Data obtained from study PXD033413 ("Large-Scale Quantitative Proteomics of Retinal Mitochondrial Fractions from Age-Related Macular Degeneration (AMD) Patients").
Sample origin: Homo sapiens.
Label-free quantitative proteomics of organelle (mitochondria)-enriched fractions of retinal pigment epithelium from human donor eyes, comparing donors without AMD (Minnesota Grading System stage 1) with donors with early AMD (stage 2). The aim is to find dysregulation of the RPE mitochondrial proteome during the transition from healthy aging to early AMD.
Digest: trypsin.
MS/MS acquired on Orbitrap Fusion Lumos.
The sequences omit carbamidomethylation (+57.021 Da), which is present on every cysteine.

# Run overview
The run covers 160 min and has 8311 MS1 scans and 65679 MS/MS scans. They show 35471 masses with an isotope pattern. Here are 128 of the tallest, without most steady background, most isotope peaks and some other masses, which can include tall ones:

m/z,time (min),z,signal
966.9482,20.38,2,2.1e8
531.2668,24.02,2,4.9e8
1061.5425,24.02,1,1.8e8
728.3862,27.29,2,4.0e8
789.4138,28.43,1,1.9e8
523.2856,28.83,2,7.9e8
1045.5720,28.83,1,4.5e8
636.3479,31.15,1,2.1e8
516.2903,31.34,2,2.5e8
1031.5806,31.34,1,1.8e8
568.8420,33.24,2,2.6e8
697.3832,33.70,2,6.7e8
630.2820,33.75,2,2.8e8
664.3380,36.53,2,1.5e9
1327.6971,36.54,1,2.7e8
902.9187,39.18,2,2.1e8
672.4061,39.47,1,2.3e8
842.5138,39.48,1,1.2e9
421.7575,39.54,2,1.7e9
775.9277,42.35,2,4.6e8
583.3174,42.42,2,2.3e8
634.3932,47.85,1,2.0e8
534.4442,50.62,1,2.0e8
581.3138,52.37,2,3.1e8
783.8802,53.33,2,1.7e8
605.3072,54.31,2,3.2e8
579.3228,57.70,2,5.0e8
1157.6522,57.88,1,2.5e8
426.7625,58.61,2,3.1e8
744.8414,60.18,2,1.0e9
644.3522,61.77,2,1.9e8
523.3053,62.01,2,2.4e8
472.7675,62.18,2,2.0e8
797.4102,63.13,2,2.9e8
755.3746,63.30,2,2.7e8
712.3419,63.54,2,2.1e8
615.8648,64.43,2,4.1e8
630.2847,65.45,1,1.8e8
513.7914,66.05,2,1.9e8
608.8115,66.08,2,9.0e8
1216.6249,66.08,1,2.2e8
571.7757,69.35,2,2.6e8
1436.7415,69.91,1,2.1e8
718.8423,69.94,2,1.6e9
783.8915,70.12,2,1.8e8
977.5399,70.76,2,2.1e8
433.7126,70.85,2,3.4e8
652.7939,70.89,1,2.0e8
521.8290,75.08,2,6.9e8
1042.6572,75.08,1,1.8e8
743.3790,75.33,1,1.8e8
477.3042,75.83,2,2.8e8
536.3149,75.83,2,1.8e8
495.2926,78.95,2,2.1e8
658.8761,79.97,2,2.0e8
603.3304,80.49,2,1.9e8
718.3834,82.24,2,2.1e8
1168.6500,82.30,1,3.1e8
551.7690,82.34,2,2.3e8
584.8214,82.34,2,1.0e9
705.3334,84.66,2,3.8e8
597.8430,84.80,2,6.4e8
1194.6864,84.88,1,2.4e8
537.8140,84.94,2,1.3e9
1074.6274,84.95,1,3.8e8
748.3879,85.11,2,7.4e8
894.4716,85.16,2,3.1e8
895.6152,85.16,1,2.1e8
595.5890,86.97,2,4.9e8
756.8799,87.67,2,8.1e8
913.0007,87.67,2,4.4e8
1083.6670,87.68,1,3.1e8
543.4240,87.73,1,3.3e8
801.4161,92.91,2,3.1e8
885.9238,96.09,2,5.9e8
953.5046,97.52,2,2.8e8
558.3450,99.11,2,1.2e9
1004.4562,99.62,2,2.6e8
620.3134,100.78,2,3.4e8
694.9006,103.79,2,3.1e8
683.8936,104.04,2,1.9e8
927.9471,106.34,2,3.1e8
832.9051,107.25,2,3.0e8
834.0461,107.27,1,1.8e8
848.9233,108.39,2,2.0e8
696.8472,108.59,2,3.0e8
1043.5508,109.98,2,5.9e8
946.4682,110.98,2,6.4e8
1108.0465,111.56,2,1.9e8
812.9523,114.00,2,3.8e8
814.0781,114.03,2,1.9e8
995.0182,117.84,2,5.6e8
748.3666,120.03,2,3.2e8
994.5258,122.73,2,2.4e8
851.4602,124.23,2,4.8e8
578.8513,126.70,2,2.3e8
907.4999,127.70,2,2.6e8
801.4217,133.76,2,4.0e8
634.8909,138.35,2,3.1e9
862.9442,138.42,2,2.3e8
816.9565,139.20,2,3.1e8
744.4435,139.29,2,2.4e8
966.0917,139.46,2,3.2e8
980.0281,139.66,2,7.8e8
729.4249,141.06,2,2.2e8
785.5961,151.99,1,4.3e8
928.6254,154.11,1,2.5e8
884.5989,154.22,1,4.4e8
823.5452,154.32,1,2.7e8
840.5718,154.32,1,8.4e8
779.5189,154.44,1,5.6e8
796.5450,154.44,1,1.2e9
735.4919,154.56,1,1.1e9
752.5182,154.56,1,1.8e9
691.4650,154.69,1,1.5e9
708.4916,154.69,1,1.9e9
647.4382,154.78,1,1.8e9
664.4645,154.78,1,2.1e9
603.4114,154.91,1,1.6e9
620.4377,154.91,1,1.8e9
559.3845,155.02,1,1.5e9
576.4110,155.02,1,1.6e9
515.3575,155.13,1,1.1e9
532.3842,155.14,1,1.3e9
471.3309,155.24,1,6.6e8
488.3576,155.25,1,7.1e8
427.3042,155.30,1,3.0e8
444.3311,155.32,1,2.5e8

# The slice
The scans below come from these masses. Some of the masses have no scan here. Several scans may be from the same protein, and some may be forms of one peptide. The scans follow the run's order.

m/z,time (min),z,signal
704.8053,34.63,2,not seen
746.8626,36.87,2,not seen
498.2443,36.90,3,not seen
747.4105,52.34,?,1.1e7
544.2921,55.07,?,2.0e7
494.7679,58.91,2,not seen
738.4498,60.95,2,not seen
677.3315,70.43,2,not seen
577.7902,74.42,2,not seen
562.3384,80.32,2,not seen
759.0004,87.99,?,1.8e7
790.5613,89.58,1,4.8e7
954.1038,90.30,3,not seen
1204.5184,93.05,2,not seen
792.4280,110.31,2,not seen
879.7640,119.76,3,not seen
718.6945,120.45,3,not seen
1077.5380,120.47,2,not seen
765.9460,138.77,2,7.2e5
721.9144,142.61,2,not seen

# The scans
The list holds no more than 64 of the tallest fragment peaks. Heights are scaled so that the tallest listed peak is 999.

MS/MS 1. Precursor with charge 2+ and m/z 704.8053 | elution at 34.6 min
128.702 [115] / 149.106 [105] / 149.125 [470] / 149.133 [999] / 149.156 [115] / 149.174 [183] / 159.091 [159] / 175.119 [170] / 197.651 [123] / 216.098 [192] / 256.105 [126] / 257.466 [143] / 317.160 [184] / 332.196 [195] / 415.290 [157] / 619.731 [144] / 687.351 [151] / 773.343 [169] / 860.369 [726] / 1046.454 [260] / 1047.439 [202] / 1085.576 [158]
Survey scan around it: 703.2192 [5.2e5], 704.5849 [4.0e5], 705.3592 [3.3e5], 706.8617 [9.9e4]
Peptide: GGTFWSCEATHR [0.90]
From: Isoform 2 of Phosphatidylinositol N-acetylglucosaminyltransferase subunit Q (PIGQ, Q9BRB3-2) (or a close relative)
Matched peaks:
- y7, 860.369
- y8, 1046.454
- b3, 216.098
- y1, 175.119
- y6, 773.343
- imm(W), 159.091

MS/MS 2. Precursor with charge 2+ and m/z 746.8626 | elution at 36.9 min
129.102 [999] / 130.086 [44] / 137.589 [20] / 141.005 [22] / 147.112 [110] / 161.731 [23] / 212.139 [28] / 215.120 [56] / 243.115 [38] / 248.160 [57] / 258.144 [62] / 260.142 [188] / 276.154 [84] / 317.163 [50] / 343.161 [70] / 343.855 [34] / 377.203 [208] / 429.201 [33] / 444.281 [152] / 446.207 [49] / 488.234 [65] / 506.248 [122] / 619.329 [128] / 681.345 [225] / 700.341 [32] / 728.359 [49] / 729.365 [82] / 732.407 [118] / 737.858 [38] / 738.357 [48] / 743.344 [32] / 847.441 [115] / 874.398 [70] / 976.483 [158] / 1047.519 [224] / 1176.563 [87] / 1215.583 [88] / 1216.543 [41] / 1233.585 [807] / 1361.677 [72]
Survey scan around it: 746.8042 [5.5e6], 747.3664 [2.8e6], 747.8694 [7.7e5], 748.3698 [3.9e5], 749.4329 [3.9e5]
Peptide: MKGEAEDILETEK [0.99]
From: Plasminogen receptor (KT) (PLGRKT, Q9HBL7)
Matched peaks:
- y1-H2O, 129.102
- y11, 1233.585
- y12++, 681.345
- y9, 1047.519
- y3, 377.203
- b2, 260.142
- y8, 976.483
- y5, 619.329
- y4, 506.248
- y6, 732.407
- y7, 847.441
- y1, 147.112
- y11-H2O, 1215.583
- y10, 1176.563
- y2, 276.154
- y12, 1361.677
- b8, 874.398
- y4-H2O, 488.234
- y2-H2O, 258.144
- b3, 317.163
- b4, 446.207
- prec-NH3++, 738.357
- y1-NH3, 130.086
- b2-NH3, 243.115
- prec-H2O++, 737.858

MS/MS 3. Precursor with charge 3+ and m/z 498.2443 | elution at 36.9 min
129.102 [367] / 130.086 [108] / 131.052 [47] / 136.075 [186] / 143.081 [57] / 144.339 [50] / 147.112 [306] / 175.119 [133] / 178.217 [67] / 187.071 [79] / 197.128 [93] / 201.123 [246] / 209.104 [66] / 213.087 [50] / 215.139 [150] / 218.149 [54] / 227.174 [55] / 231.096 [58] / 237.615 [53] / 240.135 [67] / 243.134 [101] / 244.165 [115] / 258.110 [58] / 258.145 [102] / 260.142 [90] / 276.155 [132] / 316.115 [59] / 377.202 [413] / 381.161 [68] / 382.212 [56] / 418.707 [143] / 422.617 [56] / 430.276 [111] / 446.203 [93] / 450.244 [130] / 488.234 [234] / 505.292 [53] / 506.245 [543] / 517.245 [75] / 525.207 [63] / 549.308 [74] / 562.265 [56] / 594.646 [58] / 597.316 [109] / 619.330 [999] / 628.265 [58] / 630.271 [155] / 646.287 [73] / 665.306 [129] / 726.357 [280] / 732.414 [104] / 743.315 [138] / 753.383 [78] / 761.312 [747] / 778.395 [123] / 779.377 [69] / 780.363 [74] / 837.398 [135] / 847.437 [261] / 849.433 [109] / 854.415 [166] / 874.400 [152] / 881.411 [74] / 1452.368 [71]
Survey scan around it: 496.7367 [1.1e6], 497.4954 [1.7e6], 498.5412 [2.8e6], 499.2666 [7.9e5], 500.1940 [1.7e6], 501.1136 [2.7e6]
The same neutral mass as scan 2, in a different charge state and at about the same time. The peaks in common include scan 2's b8, y1, y2, y3, y4, y5, y6 and y7.
Peptide: MKGEAEDILETEK [0.99]
From: Plasminogen receptor (KT) (PLGRKT, Q9HBL7)
Matched peaks:
- y5, 619.330
- b7, 761.312
- y4, 506.245
- y3, 377.202
- y1-H2O, 129.102
- y1, 147.112
- y7, 847.437
- y4-H2O, 488.234
- b8, 874.400
- int. LE-CO, 215.139
- y2, 276.155
- b12-NH3++, 665.306
- y1-NH3, 130.086
- y6, 732.414
- y2-H2O, 258.145
- int. LE, 243.134
- b4, 446.203
- b2, 260.142
- int. GE, 187.071
- b5, 517.245
- b6, 646.287
- b7++, 381.161
- int. AED, 316.115
- int. ET, 231.096
- int. GEA, 258.110
- int. IL, 227.174
- int. ET-H2O, 213.087

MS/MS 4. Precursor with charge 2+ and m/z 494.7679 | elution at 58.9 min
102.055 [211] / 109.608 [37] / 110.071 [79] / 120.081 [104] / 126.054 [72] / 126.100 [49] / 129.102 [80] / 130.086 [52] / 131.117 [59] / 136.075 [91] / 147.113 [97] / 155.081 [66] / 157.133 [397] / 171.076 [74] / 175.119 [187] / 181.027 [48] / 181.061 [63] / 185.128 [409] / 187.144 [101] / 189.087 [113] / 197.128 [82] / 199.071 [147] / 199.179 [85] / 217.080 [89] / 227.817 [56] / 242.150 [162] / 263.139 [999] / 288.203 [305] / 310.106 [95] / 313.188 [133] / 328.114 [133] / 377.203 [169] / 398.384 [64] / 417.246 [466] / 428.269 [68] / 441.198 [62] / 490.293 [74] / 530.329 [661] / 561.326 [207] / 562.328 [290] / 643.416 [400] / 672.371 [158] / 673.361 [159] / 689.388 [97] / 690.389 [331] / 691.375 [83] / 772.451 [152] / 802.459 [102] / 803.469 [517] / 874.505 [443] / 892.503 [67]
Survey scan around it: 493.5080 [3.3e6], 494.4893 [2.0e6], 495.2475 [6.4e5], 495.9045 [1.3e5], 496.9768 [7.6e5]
Peptide: ESELIELR [0.99]
From: Neuron navigator 3 (NAV3, Q8IVL0)
Matched peaks:
- y4, 530.329
- y3, 417.246
- y5, 643.416
- y2, 288.203
- a1, 102.055
- y1, 175.119
- y6, 772.451
- b2-H2O, 199.071
- b3-H2O, 328.114
- a2, 189.087
- b2, 217.080
- b4-H2O, 441.198

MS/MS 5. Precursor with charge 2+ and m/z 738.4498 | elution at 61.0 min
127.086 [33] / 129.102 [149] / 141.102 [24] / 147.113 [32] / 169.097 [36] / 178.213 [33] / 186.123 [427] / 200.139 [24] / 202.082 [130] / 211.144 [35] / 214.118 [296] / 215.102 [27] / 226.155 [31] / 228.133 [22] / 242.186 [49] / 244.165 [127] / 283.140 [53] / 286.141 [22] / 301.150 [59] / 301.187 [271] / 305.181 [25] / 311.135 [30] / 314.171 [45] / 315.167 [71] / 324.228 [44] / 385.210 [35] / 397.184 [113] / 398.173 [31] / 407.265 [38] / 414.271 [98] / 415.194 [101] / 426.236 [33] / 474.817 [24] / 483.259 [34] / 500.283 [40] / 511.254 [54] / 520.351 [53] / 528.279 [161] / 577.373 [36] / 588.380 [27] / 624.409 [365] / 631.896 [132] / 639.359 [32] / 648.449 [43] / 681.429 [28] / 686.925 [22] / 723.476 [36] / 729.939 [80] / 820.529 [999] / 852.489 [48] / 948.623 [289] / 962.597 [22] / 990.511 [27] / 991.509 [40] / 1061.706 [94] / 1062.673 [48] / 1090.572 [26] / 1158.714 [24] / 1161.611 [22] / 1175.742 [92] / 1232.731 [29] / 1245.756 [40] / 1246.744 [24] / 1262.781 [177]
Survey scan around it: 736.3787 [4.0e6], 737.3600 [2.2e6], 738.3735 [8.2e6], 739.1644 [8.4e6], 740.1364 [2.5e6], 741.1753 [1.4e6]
Peptide: NVSNLKPVPLIGPK [0.99]
From: Saccharopine dehydrogenase-like oxidoreductase (SCCPDH, Q8NBX0)
Matched peaks:
- y8, 820.529
- a2, 186.123
- y6, 624.409
- b2, 214.118
- y9, 948.623
- y3, 301.187
- y12, 1262.781
- b5, 528.279
- y1-H2O, 129.102
- y12++, 631.896
- int. SN, 202.082
- y2, 244.165
- b4-H2O, 397.184
- b4, 415.194
- y4, 414.271
- y10, 1061.706
- y11, 1175.742
- prec-NH3++, 729.939
- int. SNL, 315.167
- b3, 301.150
- b5-NH3, 511.254
- int. PVPLI, 520.351
- b3-H2O, 283.140
- int. LK, 242.186
- b8, 852.489
- int. PLI, 324.228
- y12-NH3, 1245.756
- a5, 500.283
- int. PVPL, 407.265
- y7, 723.476
- int. PVPLIG, 577.373
- int. PL, 211.144
- y1, 147.113
- y2-H2O, 226.155
- b12, 1232.731
- y13++, 681.429
- y11++, 588.380
- y9++, 474.817
- y11-NH3, 1158.714
- int. NL-CO, 200.139
- int. NL, 228.133

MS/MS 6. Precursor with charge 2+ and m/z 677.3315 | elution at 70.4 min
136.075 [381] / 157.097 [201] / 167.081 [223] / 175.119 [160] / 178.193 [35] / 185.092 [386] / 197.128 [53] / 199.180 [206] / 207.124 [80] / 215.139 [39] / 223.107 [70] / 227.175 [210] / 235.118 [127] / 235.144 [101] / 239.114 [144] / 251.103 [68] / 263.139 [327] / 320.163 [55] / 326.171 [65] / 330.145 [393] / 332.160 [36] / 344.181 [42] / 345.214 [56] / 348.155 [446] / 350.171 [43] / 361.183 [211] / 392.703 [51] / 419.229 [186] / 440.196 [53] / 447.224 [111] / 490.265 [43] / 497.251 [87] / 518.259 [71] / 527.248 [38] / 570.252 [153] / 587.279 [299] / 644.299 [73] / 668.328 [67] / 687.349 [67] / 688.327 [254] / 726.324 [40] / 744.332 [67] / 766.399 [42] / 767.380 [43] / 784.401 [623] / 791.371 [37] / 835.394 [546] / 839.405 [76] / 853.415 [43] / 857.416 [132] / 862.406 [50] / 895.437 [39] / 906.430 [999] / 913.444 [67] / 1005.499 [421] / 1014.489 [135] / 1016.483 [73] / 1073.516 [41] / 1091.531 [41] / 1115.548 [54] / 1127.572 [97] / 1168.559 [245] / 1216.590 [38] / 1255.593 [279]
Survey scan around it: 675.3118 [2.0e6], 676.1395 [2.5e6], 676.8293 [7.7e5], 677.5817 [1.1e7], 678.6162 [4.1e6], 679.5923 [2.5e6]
Peptide: unidentified

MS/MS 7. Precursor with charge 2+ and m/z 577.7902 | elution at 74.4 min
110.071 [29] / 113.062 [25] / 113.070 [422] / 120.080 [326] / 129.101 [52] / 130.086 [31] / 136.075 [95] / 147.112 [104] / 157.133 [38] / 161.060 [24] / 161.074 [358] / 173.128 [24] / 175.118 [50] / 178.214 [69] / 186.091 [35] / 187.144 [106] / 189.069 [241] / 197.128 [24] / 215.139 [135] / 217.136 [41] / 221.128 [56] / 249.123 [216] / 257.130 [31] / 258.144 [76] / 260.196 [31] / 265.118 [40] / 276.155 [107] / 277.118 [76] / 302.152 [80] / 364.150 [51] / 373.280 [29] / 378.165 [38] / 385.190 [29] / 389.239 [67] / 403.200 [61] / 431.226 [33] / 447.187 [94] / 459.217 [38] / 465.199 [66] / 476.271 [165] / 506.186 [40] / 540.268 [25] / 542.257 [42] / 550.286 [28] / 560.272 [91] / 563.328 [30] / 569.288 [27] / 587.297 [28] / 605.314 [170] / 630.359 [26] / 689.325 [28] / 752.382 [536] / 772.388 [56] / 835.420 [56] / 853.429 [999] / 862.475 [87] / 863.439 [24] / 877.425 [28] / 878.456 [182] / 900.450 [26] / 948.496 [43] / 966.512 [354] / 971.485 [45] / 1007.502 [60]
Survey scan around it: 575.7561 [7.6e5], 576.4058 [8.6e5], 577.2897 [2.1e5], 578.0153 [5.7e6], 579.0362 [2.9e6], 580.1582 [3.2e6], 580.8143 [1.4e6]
Peptide: GMITFESIEK [0.99]
From: Plasminogen receptor (KT) (PLGRKT, Q9HBL7)
Matched peaks:
- y7, 853.429
- y6, 752.382
- a2, 161.074
- y8, 966.512
- imm(F), 120.080
- b2, 189.069
- int. TF, 249.123
- y5, 605.314
- y4, 476.271
- int. IT, 215.139
- y2, 276.155
- int. IT-CO, 187.144
- y1, 147.112
- b3, 302.152
- y2-H2O, 258.144
- int. FE, 277.118
- y3, 389.239
- int. TFES, 465.199
- b4, 403.200
- y7-H2O, 835.420
- int. TF-CO, 221.128
- y1-H2O, 129.101
- int. FES, 364.150
- y8-H2O, 948.496
- int. TFE, 378.165
- y1-NH3, 130.086
- b4-H2O, 385.190
- y5-H2O, 587.297
- int. IT-H2O, 197.128

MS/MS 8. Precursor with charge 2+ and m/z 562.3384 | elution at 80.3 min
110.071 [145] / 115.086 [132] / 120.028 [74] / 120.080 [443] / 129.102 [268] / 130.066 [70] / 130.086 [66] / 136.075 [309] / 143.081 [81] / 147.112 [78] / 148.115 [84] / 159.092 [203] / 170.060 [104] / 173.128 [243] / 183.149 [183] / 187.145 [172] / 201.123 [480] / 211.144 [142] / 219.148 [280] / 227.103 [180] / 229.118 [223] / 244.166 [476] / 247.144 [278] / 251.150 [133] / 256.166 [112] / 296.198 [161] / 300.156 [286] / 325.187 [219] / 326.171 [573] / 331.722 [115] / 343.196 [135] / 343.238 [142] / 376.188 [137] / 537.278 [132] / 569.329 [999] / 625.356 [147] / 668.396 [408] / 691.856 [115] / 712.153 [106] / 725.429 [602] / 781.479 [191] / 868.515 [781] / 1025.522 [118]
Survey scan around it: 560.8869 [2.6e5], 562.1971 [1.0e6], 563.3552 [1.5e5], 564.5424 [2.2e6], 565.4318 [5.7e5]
Peptide: AAISLVPEVPK [0.99]
From: VPS35 endosomal protein-sorting factor-like (VPS35L, Q7Z3J2)
Matched peaks:
- y5, 569.329
- y8, 868.515
- int. VPE, 326.171
- y2, 244.166
- y6, 668.396
- y1-H2O, 129.102
- b4-H2O, 325.187
- y7, 781.479
- y3, 343.238
- b4, 343.196
- a2, 115.086
- b3, 256.166
- b2, 143.081
- y1, 147.112
- y1-NH3, 130.086

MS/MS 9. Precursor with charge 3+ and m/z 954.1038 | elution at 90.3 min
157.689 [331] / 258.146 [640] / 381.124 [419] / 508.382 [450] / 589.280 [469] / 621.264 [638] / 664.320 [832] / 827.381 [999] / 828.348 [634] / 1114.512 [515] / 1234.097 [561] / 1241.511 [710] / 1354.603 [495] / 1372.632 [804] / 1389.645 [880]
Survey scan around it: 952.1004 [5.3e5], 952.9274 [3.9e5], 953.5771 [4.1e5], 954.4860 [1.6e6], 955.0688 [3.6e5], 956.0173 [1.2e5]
Peptide: DSMEEVHGSSLSLVSSTSSLYSTAEEK [0.60]
From: Neuron navigator 3 (NAV3, Q8IVL0), if the peptide is right
Matched peaks:
- y7, 827.381
- y13, 1389.645
- y6, 664.320
- b13, 1372.632
- b12-H2O, 1241.511
- y2-H2O, 258.146
- b12-H2O++, 621.264
- y10, 1114.512
- b13-H2O, 1354.603

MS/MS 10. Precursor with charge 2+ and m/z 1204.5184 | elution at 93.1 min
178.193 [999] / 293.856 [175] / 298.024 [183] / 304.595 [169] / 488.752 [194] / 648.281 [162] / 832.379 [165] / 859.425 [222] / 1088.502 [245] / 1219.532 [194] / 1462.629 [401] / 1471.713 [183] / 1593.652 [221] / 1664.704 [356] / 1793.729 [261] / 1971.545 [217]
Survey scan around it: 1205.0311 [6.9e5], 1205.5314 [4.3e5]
Peptide: ETVGDLEAMNEMNDELQENAR [0.90]
From: Dynactin subunit 1 (DCTN1, Q14203)
Matched peaks:
- y12, 1462.629
- y14, 1664.704
- y15, 1793.729
- y9, 1088.502
- y7, 859.425
- y13, 1593.652
- y10, 1219.532

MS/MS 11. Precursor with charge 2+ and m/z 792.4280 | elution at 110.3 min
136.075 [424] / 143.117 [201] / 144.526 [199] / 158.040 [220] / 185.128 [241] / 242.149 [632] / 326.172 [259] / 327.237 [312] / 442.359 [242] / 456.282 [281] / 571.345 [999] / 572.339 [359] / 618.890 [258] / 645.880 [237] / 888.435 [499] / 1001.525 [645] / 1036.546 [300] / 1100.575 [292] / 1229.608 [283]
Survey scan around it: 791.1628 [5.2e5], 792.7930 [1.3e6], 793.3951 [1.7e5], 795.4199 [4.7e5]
Peptide: LAGLEVLSDDPDLVK [0.99]
From: Tudor domain-containing protein 7 (TDRD7, Q8NHU6)
Matched peaks:
- y5, 571.345
- y9, 1001.525
- b3, 242.149
- y8, 888.435
- y10, 1100.575
- y11, 1229.608
- y4-H2O, 456.282
- int. PDL, 326.172
- b2, 185.128

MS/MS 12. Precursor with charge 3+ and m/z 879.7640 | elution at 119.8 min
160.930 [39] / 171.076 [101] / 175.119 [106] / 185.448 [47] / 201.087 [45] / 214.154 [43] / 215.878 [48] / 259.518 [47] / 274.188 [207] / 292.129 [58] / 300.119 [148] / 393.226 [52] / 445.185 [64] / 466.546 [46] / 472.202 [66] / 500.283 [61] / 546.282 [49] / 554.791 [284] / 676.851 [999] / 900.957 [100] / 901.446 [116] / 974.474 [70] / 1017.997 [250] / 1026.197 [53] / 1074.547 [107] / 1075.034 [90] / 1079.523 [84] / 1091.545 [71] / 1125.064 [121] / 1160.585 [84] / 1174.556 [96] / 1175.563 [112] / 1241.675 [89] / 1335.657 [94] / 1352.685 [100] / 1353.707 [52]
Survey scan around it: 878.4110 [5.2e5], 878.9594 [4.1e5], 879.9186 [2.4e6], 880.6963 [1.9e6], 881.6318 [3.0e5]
Peptide: STEATLSFGYLDPFPPEERPEVR [0.99]
From: Contactin-1 (CNTN1, Q12860)
Matched peaks:
- y11++, 676.851
- y9++, 554.791
- y17++, 1017.997
- y2, 274.188
- b3-H2O, 300.119
- y19++, 1125.064
- y18++, 1074.547
- y1, 175.119
- b2-H2O, 171.076
- y15++, 900.957
- y11, 1352.685
- y11-NH3, 1335.657
- y20++, 1160.585
- y9-NH3, 1091.545
- y16++, 974.474
- b5-H2O, 472.202
- y4, 500.283
- int. SFG, 292.129
- y9-NH3++, 546.282
- int. EA, 201.087

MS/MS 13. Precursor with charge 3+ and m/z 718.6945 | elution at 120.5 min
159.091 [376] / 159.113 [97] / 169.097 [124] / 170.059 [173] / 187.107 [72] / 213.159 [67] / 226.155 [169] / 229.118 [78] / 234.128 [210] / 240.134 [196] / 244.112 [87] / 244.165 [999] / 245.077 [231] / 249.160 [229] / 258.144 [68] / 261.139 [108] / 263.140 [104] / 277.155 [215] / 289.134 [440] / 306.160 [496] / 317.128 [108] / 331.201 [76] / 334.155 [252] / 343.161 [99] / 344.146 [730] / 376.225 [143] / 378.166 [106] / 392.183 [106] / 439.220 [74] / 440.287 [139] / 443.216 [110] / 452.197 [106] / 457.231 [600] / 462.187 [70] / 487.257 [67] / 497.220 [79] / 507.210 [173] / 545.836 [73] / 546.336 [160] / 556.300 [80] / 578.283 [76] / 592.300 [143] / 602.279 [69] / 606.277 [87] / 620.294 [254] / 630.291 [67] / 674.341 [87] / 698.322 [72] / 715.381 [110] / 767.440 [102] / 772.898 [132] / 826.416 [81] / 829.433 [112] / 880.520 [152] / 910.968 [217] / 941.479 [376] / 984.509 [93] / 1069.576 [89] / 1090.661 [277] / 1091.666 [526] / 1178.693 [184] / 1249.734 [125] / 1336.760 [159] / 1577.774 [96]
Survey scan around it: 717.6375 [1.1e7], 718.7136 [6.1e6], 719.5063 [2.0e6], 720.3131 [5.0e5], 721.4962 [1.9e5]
Peptide: WFYIDFGGVKPMGSEPVPK [0.99]
From: Electrogenic aspartate/glutamate antiporter SLC25A13, mitochondrial (SLC25A13, Q9UJS0)
Matched peaks:
- y2, 244.165
- a2, 306.160
- imm(W), 159.091
- y9, 941.479
- b2, 334.155
- y17++, 910.968
- y2-H2O, 226.155
- b4-H2O, 592.300
- y4, 440.287
- y15++, 772.898
- y16++, 829.433
- y14++, 715.381
- int. YID, 392.183
- y18++, 984.509
- y10, 1069.576
- y8-H2O, 826.416
- b3, 497.220

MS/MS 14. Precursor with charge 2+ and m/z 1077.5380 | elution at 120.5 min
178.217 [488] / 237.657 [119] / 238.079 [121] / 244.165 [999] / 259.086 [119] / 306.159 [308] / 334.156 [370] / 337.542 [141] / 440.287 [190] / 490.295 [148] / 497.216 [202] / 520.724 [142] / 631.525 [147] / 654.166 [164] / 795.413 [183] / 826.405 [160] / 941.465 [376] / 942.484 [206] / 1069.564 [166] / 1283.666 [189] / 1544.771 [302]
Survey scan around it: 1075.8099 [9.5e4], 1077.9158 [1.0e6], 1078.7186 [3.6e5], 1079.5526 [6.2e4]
The same neutral mass as scan 13, in a different charge state and at about the same time. Recurring here: that scan's b2, b3, y2, y4, y9 and y10.
Peptide: WFYIDFGGVKPMGSEPVPK [0.90]
From: Electrogenic aspartate/glutamate antiporter SLC25A13, mitochondrial (SLC25A13, Q9UJS0)
Matched peaks:
- y2, 244.165
- y9, 941.465
- b2, 334.156
- a2, 306.159
- y15, 1544.771
- b3, 497.216
- y4, 440.287
- y10, 1069.564
- y8-H2O, 826.405

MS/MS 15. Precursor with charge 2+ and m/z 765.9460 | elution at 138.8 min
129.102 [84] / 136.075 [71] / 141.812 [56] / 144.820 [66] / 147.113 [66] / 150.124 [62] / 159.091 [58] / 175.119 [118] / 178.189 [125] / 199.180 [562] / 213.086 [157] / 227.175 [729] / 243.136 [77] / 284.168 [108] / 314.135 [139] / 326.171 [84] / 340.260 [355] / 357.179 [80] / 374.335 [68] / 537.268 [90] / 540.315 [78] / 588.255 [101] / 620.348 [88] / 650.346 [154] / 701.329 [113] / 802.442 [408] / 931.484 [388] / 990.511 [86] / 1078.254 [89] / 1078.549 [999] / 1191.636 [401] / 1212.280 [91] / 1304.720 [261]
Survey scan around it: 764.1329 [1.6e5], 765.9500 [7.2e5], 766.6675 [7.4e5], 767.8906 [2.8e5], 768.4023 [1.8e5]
Peptide: ILLIFEGTNEILR [0.99]
From: Complex I assembly factor ACAD9, mitochondrial (ACAD9, Q9H845)
Matched peaks:
- y9, 1078.549
- b2, 227.175
- a2, 199.180
- y7, 802.442
- y10, 1191.636
- y8, 931.484
- b3, 340.260
- y11, 1304.720
- y1, 175.119
- int. NEI, 357.179
- int. EI, 243.136

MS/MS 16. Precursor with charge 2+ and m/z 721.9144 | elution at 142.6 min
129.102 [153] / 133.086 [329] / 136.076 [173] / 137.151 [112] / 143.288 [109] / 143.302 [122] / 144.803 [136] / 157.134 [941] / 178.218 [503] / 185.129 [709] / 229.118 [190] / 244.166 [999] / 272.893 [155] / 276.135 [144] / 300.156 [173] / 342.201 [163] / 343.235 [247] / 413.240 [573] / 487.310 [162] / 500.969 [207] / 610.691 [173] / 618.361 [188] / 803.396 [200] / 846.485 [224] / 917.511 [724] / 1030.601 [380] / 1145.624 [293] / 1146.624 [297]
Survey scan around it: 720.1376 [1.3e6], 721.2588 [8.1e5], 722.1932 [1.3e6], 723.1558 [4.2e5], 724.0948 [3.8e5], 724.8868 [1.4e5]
Peptide: ALLDIADLFQVPK [0.99]
From: Carnitine O-palmitoyltransferase 1, muscle isoform (CPT1B, Q92523)
Matched peaks:
- y2, 244.166
- a2, 157.134
- y8, 917.511
- b2, 185.129
- b4, 413.240
- y9, 1030.601
- y10 isotope, 1146.624
- y10, 1145.624
- y3, 343.235
- int. LD, 229.118
- y5, 618.361
- int. DIA, 300.156
- int. LLD, 342.201
- y1-H2O, 129.102
- int. FQ, 276.135

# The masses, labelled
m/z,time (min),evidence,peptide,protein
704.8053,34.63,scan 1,GGTFWSCEATHR,PIGQ (or a close relative)
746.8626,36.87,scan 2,MKGEAEDILETEK,PLGRKT
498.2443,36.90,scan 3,MKGEAEDILETEK,PLGRKT
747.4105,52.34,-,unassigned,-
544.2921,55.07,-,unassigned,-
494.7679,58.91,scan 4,ESELIELR,NAV3
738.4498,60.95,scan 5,NVSNLKPVPLIGPK,SCCPDH
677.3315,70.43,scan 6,unassigned,-
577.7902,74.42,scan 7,GMITFESIEK,PLGRKT
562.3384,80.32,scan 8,AAISLVPEVPK,VPS35L
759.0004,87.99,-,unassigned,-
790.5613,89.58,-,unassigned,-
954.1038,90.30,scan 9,DSMEEVHGSSLSLVSSTSSLYSTAEEK (uncertain),"NAV3, if the peptide is right"
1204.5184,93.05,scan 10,ETVGDLEAMNEMNDELQENAR,DCTN1
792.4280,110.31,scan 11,LAGLEVLSDDPDLVK,TDRD7
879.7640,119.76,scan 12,STEATLSFGYLDPFPPEERPEVR,CNTN1
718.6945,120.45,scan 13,WFYIDFGGVKPMGSEPVPK,SLC25A13
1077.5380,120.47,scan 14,WFYIDFGGVKPMGSEPVPK,SLC25A13
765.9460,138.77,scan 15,ILLIFEGTNEILR,ACAD9
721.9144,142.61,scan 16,ALLDIADLFQVPK,CPT1B

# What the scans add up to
- Scans 2, 3 and 7: 2 peptides of Plasminogen receptor (KT) (PLGRKT, Q9HBL7). These scans cover residues 106-118 and 126-135 of its 147 residues.